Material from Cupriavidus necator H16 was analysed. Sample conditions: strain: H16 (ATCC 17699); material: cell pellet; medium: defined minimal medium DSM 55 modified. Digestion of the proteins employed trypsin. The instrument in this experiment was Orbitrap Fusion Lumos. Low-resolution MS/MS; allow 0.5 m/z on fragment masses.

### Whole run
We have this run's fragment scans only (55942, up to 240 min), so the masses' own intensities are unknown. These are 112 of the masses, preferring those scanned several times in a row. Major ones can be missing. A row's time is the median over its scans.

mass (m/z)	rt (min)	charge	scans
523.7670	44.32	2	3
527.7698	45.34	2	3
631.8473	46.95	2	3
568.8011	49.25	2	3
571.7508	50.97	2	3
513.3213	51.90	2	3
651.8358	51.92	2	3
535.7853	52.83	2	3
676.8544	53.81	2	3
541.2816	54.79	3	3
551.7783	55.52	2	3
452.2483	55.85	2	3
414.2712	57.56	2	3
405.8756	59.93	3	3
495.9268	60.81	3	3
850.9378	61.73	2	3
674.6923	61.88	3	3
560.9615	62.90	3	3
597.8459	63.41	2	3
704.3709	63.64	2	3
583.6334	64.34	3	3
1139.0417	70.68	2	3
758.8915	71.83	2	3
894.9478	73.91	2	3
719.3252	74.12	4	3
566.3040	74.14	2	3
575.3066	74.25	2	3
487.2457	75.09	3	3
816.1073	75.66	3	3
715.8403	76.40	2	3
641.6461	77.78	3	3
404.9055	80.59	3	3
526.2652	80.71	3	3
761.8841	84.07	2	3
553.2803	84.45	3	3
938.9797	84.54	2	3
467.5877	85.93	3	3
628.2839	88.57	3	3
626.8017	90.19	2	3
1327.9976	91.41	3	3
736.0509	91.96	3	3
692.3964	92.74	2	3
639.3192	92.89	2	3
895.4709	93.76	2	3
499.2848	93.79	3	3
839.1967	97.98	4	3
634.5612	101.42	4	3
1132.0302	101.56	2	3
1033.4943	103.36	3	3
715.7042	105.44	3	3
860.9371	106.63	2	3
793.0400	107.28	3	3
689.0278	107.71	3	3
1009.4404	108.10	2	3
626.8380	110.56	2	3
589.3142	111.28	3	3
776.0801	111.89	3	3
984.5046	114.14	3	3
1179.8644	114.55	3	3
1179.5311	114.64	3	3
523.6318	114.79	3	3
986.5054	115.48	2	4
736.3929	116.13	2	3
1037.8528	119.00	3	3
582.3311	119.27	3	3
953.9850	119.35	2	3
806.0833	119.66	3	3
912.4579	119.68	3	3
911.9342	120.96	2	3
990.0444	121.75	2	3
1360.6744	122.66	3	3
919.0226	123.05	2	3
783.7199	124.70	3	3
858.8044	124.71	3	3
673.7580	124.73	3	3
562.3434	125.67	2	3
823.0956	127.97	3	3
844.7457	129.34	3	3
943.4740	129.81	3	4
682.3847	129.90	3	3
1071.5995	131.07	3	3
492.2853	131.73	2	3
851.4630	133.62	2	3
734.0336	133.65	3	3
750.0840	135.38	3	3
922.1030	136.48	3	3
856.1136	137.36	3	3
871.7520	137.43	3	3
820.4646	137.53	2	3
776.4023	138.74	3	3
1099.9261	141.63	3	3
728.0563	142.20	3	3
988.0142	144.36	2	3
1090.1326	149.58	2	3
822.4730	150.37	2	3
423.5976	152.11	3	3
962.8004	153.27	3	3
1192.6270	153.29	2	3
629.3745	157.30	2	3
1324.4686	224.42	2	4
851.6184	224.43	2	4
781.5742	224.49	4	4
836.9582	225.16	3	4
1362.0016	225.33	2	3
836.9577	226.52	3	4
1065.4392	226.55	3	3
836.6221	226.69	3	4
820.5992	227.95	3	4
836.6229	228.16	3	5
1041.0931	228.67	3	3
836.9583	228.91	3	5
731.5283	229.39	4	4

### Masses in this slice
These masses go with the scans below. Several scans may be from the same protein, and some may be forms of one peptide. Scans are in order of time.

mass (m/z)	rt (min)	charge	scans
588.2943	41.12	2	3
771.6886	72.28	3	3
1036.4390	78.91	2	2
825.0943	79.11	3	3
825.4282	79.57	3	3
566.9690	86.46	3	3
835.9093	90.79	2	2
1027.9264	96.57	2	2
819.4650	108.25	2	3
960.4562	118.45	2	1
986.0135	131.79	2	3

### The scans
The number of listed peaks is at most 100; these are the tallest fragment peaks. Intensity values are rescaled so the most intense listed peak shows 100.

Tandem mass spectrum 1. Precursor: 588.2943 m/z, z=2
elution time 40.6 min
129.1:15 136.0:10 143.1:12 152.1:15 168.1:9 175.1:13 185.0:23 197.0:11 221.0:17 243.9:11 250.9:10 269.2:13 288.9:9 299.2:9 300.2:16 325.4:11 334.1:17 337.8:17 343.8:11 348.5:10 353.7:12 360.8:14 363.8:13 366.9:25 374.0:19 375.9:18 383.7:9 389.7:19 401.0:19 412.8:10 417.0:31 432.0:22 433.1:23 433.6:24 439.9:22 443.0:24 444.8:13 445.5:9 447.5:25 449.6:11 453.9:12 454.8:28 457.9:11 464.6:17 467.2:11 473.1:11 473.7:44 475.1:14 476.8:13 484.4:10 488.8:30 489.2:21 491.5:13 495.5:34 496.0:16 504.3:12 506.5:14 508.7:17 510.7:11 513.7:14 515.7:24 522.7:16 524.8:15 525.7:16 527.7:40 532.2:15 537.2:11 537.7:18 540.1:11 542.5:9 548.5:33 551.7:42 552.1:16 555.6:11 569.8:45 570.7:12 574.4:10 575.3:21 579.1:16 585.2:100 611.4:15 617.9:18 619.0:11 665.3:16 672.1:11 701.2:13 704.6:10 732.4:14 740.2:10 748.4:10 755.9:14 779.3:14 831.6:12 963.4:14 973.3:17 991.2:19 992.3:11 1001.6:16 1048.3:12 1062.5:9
Peaks accounted for:
mz,ion
175.1,y(1)
288.9,y(2)
417.0,y(4)
585.2,y(6)
991.2,y(9)
1062.5,y(10)
185.0,b(2)
300.2,b(3)
579.1,precursor-18(2+)
136.0,Y immonium
992.3,y(9)+i
Proposed peptide: LADYQPAGANR (99%)
Source protein: Conserved hypothetical membrane protein (H16_B2071, Q0JZH1)

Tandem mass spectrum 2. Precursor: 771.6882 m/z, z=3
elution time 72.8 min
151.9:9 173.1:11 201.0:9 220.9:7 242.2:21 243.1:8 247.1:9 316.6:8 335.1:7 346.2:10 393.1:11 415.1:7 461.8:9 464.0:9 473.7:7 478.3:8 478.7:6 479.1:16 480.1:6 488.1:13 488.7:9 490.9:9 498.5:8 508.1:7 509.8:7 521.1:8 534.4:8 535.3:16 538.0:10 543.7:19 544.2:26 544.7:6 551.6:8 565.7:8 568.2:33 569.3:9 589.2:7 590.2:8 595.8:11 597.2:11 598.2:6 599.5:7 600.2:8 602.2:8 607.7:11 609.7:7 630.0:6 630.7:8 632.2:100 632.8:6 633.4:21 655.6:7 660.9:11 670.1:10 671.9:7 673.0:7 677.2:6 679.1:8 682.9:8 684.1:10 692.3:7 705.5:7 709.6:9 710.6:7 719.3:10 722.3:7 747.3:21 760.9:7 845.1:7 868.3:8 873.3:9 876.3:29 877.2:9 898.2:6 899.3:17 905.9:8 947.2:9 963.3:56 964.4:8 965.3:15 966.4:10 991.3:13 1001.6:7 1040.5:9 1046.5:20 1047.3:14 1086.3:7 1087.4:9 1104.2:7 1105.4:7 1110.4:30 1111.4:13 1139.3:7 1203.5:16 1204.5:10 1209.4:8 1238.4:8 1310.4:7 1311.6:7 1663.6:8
Peaks accounted for:
mz,ion
393.1,y(3)
464.0,y(4)
535.3,y(5)
632.2,y(6)
316.6,y(6)(2+)
747.3,y(7)
876.3,y(8)
963.3,y(9)
1110.4,y(10)
1209.4,y(11)
1310.4,y(12)
655.6,y(12)(2+)
242.2,b(2)
1203.5,b(11)
602.2,b(11)(2+)
719.3,b(13)(2+)
543.7,b(10)-18(2+)
1663.6,b(15)-18
877.2,y(8)+i
964.4,y(9)+i
1111.4,y(10)+i
1204.5,b(11)+i
Proposed peptide: LKQGDM(ox)DQATVFSEDPAAM(ox)AR (99%)
Source protein: 1-(5-phosphoribosyl)-5-[(5-phosphoribosylamino)methylideneamino] imidazole-4-carboxamide isomerase (hisA, Q0K692)

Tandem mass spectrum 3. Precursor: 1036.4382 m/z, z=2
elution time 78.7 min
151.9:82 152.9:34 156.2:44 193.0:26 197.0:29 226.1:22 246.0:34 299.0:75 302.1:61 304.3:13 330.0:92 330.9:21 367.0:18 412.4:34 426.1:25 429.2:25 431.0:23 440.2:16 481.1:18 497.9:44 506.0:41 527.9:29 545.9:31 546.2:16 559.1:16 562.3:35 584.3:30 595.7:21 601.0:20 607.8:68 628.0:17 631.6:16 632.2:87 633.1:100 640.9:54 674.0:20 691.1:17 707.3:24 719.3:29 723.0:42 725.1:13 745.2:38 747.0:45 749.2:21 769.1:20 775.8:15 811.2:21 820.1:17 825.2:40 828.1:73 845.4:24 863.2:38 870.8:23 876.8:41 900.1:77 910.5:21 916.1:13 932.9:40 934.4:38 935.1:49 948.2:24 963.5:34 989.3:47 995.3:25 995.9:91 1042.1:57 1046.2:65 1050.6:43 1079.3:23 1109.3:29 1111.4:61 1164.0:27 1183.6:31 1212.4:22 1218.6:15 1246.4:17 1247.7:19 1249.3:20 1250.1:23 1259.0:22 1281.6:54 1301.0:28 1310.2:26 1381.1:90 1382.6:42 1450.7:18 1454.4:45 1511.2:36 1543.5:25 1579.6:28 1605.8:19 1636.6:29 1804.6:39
Peaks accounted for:
mz,ion
246.0,y(2)
632.2,y(6)
963.5,y(9)
691.1,b(6)
863.2,b(8)
1109.3,b(10)
431.0,b(4)-17
546.2,b(5)-17
745.2,b(7)-17
845.4,b(8)-18
Proposed peptide: QGDM(ox)DQATVFSEDPAAM(ox)AR (90%)
Source protein: 1-(5-phosphoribosyl)-5-[(5-phosphoribosylamino)methylideneamino] imidazole-4-carboxamide isomerase (hisA, Q0K692)

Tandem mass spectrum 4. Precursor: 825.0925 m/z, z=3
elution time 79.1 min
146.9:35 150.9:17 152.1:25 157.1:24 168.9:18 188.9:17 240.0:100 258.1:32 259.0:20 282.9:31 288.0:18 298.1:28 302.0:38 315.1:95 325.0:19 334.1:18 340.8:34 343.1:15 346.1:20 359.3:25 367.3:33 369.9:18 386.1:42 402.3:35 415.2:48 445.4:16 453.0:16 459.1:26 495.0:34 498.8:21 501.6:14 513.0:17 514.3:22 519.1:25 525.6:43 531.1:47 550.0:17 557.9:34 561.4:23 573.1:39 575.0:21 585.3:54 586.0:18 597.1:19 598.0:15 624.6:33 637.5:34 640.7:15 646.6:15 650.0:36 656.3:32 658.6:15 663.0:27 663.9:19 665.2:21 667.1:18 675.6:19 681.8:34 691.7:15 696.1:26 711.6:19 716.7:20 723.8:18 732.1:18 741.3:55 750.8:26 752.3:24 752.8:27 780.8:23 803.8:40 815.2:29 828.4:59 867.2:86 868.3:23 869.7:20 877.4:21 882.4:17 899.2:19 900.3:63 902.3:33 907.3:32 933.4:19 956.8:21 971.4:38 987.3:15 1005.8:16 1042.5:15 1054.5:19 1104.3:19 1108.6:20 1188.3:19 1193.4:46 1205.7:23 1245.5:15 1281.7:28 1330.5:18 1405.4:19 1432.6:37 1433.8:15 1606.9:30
Peaks accounted for:
mz,ion
146.9,y(1)
315.1,y(3)
386.1,y(4)
585.3,y(6)
741.3,y(8)
828.4,y(9)
899.2,y(10)
640.7,y(15)(2+)
1606.9,y(19)
803.8,y(19)(2+)
188.9,b(2)
531.1,b(6)
597.1,b(14)(2+)
681.8,b(16)(2+)
1432.6,b(17)
716.7,b(17)(2+)
752.3,b(18)(2+)
298.1,y(3)-17
882.4,y(10)-17
343.1,b(4)-18 or y(7)(2+)
867.2,b(10) or b(21)(2+)
1193.4,b(14) or y(28)(2+)
1433.8,b(17)+i
Proposed peptide: STDGVAPAPAPASAPAAAAASGVQAAPAK (80%); or STDGVAPAPAAAPASAPAAASGVQAAPAK (5%)
The evidence is split between these peptides.
Source protein: Conserved hypothetical membrane protein (H16_B2071, Q0JZH1), if the peptide is right

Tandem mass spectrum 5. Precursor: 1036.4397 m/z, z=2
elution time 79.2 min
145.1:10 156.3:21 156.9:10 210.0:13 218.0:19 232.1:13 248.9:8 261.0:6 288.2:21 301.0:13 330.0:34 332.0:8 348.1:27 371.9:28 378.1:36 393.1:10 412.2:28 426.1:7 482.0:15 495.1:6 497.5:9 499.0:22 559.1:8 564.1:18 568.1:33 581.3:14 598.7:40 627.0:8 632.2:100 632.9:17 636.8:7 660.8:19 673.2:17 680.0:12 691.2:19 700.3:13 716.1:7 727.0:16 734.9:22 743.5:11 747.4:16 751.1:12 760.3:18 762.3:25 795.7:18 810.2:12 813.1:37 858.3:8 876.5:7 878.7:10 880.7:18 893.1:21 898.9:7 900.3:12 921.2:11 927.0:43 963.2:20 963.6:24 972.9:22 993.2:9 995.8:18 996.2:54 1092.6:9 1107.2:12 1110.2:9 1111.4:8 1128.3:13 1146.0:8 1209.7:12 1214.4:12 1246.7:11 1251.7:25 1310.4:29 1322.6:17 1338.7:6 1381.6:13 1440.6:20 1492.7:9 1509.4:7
Relative to scan 2, the neutral mass is about 241.18 Da lighter. Shared peaks include scan 2's y(3), y(6), y(7), y(8), y(11) and y(12).
Peaks accounted for:
mz,ion
393.1,y(3)
632.2,y(6)
747.4,y(7)
876.5,y(8)
1209.7,y(11)
1310.4,y(12)
1381.6,y(13)
813.1,y(15)(2+)
301.0,b(3)
691.2,b(6)
762.3,b(7)
1440.6,b(13)
858.3,y(8)-18
1492.7,y(14)-17
673.2,b(6)-18
963.6,y(9) or y(18)-18(2+)
Proposed peptide: QGDM(ox)DQATVFSEDPAAM(ox)AR (99%)
Source protein: 1-(5-phosphoribosyl)-5-[(5-phosphoribosylamino)methylideneamino] imidazole-4-carboxamide isomerase (hisA, Q0K692)

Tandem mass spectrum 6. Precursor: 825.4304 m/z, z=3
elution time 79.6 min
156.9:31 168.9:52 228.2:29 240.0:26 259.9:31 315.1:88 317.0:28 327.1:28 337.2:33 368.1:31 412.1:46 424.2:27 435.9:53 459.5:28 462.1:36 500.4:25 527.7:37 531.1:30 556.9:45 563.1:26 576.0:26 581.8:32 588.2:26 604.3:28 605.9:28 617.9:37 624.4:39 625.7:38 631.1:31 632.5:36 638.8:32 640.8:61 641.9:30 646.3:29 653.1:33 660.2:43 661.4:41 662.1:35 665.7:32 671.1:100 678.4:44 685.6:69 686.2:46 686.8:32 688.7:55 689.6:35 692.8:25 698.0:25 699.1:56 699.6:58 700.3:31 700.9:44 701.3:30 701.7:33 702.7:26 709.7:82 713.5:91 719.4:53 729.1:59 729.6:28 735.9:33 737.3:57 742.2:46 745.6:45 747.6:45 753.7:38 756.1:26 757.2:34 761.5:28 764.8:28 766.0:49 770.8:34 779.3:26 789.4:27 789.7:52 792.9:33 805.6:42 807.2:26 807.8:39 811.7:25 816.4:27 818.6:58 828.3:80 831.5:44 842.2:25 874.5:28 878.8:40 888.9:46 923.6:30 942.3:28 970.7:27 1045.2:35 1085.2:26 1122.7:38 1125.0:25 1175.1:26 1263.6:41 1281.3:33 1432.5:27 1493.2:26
Peaks accounted for:
mz,ion
315.1,y(3)
828.3,y(9)
640.8,y(15)(2+)
923.6,y(22)(2+)
1085.2,y(26)(2+)
531.1,b(6)
699.1,b(8)
1432.5,b(17)
368.1,y(4)-18
588.2,b(14)-18(2+)
Proposed peptide: STDGVAPAPAPASAPAAAAASGVQAAPAK picked at isotope +1 (30%)
Source protein: Conserved hypothetical membrane protein (H16_B2071, Q0JZH1), if the peptide is right

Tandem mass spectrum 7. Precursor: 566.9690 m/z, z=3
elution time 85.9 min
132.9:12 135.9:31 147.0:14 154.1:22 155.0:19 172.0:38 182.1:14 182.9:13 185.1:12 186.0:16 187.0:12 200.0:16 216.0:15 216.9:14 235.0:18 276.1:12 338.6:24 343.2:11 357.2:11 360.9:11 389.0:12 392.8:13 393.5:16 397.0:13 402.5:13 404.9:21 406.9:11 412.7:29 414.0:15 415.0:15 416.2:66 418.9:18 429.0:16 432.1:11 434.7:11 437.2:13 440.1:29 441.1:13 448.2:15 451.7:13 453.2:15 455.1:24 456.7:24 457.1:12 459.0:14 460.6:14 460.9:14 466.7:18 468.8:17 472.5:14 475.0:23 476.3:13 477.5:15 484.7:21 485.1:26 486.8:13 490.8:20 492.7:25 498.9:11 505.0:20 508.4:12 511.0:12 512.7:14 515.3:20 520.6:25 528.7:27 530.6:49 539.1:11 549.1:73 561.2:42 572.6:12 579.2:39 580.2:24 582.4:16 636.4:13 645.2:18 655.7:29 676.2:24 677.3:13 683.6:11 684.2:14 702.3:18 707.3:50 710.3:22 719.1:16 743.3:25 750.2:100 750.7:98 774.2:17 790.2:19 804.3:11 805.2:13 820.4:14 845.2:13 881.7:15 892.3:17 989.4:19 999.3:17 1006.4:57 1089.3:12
Peaks accounted for:
mz,ion
416.2,y(3)
579.2,y(4)
676.2,y(5)
790.2,y(6)
453.2,y(7)(2+)
511.0,y(8)(2+)
645.2,y(10)(2+)
750.2,y(12)(2+)
200.0,b(2)
455.1,b(8)(2+)
172.0,a(2)
135.9,Y immonium
677.3,y(5)+i
Proposed peptide: QAPIRLDDNPYLQR (99%)
Source protein: Aminotransferase class III-fold pyridoxal phosphate-dependent enzyme (H16_B1692, Q0K0J7)

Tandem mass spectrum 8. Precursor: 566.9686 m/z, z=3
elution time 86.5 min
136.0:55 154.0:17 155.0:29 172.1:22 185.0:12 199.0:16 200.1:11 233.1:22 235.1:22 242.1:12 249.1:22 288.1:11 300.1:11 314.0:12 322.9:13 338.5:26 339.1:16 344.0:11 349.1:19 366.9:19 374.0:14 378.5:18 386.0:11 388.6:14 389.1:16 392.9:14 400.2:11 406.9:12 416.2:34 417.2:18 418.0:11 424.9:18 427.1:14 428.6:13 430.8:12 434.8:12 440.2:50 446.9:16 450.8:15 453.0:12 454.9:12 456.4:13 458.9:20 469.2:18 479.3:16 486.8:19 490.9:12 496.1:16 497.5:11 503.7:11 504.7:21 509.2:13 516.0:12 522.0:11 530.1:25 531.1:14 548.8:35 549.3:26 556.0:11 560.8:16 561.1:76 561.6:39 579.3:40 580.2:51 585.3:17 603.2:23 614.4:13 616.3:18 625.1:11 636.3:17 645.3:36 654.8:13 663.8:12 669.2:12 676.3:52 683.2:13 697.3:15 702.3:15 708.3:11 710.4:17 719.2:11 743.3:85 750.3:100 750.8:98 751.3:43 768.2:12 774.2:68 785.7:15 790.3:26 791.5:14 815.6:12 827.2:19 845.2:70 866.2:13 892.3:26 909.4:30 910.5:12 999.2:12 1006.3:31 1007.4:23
Same precursor as scan 7. Shared peaks include scan 7's y(3), y(4), y(5), y(6), y(10)(2+) and y(12)(2+).
Peaks accounted for:
mz,ion
416.2,y(3)
579.3,y(4)
676.3,y(5)
790.3,y(6)
645.3,y(10)(2+)
750.3,y(12)(2+)
909.4,b(8)
560.8,b(10)(2+)
172.1,a(2)
136.0,Y immonium
910.5,b(8)+i
Proposed peptide: QAPIRLDDNPYLQR (99%)
Source protein: Aminotransferase class III-fold pyridoxal phosphate-dependent enzyme (H16_B1692, Q0K0J7)

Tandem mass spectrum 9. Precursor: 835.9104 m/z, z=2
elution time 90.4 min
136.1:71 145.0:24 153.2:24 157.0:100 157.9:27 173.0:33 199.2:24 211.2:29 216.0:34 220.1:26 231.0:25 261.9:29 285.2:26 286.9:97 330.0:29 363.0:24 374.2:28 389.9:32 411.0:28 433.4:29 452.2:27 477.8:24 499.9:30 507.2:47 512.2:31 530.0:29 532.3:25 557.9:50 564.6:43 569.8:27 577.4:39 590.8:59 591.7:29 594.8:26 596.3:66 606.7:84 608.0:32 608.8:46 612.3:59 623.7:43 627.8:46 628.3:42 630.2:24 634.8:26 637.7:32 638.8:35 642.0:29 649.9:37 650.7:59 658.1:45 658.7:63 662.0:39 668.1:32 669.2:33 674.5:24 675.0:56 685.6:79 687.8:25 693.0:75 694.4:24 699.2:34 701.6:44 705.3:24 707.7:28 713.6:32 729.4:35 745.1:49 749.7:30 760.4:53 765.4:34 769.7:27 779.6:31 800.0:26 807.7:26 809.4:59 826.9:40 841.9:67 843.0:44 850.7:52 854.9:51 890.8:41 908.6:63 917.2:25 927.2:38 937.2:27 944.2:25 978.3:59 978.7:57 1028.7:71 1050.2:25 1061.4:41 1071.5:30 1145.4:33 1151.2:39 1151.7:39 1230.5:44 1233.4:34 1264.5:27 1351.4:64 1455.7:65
Peaks accounted for:
mz,ion
452.2,y(3)
694.4,y(5)
765.4,y(6)
978.3,y(8)
1455.7,y(13)
216.0,b(2)
363.0,b(3)
693.0,b(7)
157.0,y(1)-18
826.9,precursor-18(2+)
136.1,Y immonium
Proposed peptide: SQFGTTAVNAELNYR (90%)
Source protein: Conserved hypothetical membrane protein (H16_B2071, Q0JZH1)

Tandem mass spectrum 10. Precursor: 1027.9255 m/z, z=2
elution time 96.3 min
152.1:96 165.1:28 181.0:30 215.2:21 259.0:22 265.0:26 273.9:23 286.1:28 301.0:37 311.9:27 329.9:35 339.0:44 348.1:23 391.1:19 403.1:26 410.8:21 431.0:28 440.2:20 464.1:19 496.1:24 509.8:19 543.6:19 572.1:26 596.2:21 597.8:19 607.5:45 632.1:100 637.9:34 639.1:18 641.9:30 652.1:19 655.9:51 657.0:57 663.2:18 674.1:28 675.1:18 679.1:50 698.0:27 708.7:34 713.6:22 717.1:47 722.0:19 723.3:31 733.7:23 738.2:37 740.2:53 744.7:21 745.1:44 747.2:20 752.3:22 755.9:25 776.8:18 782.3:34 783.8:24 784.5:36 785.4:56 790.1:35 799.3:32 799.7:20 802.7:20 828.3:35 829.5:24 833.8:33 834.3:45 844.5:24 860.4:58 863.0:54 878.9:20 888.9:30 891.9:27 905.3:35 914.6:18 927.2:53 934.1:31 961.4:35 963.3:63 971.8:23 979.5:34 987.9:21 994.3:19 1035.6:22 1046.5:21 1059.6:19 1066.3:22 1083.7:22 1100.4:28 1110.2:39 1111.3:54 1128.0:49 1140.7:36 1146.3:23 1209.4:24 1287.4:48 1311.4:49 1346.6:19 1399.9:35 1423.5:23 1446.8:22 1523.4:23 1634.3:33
Relative to scan 3, the neutral mass is about 17.03 Da lighter. Shared peaks include that scan's y(6) and y(9). Shifted by that mass: that scan's b(6) to 674.1.
Peaks accounted for:
mz,ion
464.1,y(4)
632.1,y(6)
747.2,y(7)
963.3,y(9)
1110.2,y(10)
1209.4,y(11)
655.9,y(12)(2+)
431.0,b(4)
674.1,b(6)
745.1,b(7)
1423.5,b(13)
657.0,b(6)-17
828.3,b(8)-18
403.1,a(4)
Proposed peptide: (pyro)-QGDM(ox)DQATVFSEDPAAM(ox)AR (99%)
Source protein: 1-(5-phosphoribosyl)-5-[(5-phosphoribosylamino)methylideneamino] imidazole-4-carboxamide isomerase (hisA, Q0K692)

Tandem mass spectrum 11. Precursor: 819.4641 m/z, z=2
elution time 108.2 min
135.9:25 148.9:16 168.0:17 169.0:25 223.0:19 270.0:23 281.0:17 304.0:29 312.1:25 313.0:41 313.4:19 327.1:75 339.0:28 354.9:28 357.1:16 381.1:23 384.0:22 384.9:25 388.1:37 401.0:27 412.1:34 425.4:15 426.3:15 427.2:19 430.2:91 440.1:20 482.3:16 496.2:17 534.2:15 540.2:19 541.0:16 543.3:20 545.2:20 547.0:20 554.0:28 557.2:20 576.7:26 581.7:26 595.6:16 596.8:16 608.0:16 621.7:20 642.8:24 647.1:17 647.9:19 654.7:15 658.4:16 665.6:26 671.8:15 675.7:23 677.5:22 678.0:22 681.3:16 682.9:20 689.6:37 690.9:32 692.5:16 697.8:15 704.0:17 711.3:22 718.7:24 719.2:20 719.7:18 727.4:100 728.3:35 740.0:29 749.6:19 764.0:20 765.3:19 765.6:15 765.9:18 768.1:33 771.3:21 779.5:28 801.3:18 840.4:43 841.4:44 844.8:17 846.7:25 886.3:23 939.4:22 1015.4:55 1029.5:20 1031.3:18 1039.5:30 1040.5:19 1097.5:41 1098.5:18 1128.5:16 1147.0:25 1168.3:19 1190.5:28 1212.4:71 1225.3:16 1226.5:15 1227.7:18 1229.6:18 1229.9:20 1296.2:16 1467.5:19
Peaks accounted for:
mz,ion
430.2,y(4)
727.4,y(7)
840.4,y(8)
939.4,y(9)
1040.5,y(10)
1097.5,y(11)
1212.4,y(12)
270.0,b(3)
327.1,b(4)
681.3,b(8)-18
1190.5,b(13)-18
728.3,y(7)+i
1098.5,y(11)+i
Proposed peptide: GVIGVDGTVLPTVPASR (99%)
Source protein: Conserved hypothetical membrane protein (H16_B2071, Q0JZH1)

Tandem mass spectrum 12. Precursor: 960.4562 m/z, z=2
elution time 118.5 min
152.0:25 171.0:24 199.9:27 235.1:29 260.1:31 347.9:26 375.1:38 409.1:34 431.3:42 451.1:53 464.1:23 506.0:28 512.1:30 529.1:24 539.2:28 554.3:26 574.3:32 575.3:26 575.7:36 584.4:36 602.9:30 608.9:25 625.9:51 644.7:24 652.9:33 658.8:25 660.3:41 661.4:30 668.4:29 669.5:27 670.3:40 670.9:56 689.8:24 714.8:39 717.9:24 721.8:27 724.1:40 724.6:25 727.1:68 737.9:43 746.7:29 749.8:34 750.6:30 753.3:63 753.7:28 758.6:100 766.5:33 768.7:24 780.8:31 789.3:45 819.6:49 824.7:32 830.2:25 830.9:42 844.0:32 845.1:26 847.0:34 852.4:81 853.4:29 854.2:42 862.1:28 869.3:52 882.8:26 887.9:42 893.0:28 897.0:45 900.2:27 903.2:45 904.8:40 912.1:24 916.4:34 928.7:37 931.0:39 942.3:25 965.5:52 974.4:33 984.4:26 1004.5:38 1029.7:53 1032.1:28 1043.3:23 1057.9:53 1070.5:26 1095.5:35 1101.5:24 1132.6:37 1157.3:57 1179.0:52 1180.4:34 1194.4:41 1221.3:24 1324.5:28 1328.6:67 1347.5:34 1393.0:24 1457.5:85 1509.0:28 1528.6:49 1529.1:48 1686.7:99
Peaks accounted for:
mz,ion
260.1,y(2)
753.3,y(6)
852.4,y(7)
965.5,y(8)
1180.4,y(10)
235.1,b(2)
464.1,b(5)
375.1,b(4)-18
853.4,y(7)+i
Proposed peptide: SM(ox)SAAEFSQLVQSDYLK (90%)
Source protein: Probable extra-cytoplasmic solute receptor (H16_B2439, Q0JYF3)

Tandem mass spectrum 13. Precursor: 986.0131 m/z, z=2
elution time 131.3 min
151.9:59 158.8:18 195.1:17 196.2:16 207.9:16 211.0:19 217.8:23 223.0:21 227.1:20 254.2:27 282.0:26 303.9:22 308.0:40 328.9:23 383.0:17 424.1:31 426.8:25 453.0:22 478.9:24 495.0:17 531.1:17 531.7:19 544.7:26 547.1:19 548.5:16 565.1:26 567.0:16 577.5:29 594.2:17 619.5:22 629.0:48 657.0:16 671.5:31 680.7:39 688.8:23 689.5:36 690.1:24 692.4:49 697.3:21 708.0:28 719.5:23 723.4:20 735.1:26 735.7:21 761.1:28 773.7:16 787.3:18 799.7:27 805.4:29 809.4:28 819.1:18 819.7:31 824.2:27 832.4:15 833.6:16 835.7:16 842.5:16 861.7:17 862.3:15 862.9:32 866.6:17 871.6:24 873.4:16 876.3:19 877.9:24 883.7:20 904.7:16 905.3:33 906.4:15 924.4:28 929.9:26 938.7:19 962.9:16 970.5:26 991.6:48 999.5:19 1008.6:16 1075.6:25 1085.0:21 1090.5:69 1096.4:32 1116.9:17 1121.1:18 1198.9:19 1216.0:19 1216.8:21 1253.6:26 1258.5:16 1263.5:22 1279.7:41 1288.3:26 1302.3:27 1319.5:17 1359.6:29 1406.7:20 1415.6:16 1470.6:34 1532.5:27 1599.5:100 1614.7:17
Peaks accounted for:
mz,ion
692.4,y(6)
805.4,y(7)
1090.5,y(10)
1279.7,b(13)
254.2,b(3)-17
Proposed peptide: VNGTPLALDGEVLPFADSR (90%)
Source protein: Conserved hypothetical membrane protein (H16_B2071, Q0JZH1)

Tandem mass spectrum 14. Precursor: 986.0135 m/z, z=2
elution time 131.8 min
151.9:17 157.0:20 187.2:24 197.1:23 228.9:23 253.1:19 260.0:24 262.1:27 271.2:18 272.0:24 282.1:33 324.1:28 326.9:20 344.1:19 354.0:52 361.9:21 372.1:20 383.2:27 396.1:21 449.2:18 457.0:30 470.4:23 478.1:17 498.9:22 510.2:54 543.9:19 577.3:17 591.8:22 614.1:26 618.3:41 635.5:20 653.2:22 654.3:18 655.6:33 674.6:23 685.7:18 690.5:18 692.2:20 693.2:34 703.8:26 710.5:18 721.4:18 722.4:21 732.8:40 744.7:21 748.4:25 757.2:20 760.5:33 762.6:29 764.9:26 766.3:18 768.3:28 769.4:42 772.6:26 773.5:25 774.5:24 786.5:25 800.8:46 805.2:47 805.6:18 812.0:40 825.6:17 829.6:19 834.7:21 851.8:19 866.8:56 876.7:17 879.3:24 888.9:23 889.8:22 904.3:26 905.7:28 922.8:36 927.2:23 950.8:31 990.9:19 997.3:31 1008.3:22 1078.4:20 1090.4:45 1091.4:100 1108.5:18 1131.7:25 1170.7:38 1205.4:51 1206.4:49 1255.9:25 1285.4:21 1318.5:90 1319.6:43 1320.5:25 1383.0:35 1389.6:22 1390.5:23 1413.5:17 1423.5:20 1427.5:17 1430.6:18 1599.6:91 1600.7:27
The same precursor as scan 13. Shared peaks include that scan's y(6), y(7) and y(10).
Peaks accounted for:
mz,ion
262.1,y(2)
692.2,y(6)
805.2,y(7)
904.3,y(8)
1090.4,y(10)
1205.4,y(11)
1318.5,y(12)
1389.6,y(13)
1599.6,y(15)
800.8,y(15)(2+)
879.3,y(17)(2+)
372.1,b(4)
653.2,b(7)
766.3,b(8)
157.0,y(1)-18
354.0,b(4)-18
748.4,b(8)-18
344.1,a(4)
1319.6,y(12)+i
1390.5,y(13)+i
1600.7,y(15)+i
Proposed peptide: VNGTPLALDGEVLPFADSR (99%)
Source protein: Conserved hypothetical membrane protein (H16_B2071, Q0JZH1)

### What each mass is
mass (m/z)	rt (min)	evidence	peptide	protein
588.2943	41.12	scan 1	LADYQPAGANR	Conserved hypothetical membrane protein (Q0JZH1)
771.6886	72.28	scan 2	LKQGDM(ox)DQATVFSEDPAAM(ox)AR	hisA
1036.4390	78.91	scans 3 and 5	QGDM(ox)DQATVFSEDPAAM(ox)AR	hisA
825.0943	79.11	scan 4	STDGVAPAPAPASAPAAAAASGVQAAPAK (uncertain)	Conserved hypothetical membrane protein (Q0JZH1), if the peptide is right
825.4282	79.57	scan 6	STDGVAPAPAPASAPAAAAASGVQAAPAK picked at isotope +1 (only a guess)	Conserved hypothetical membrane protein (Q0JZH1), if the peptide is right
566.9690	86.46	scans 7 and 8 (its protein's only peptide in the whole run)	QAPIRLDDNPYLQR	Aminotransferase class III-fold pyridoxal phosphate-dependent enzyme (Q0K0J7) (rests on one peptide)
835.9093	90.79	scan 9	SQFGTTAVNAELNYR	Conserved hypothetical membrane protein (Q0JZH1)
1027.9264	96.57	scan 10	(pyro)-QGDM(ox)DQATVFSEDPAAM(ox)AR	hisA
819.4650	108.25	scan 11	GVIGVDGTVLPTVPASR	Conserved hypothetical membrane protein (Q0JZH1)
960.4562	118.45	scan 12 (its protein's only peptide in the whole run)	SM(ox)SAAEFSQLVQSDYLK	Probable extra-cytoplasmic solute receptor (Q0JYF3) (rests on one peptide)
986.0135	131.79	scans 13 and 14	VNGTPLALDGEVLPFADSR	Conserved hypothetical membrane protein (Q0JZH1)

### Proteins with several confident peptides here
- Scans 1, 9, 11, 13 and 14: 4 peptides of Conserved hypothetical membrane protein (H16_B2071, Q0JZH1). These scans cover residues 220-238, 501-515, 686-696 and 735-751 of its 1329 residues. Scans 4 and 6 may belong here too.
- Scans 2, 3, 5 and 10: 2 peptides of 1-(5-phosphoribosyl)-5-[(5-phosphoribosylamino)methylideneamino] imidazole-4-carboxamide isomerase (hisA, Q0K692). These scans cover residues 17-37 of its 248 residues.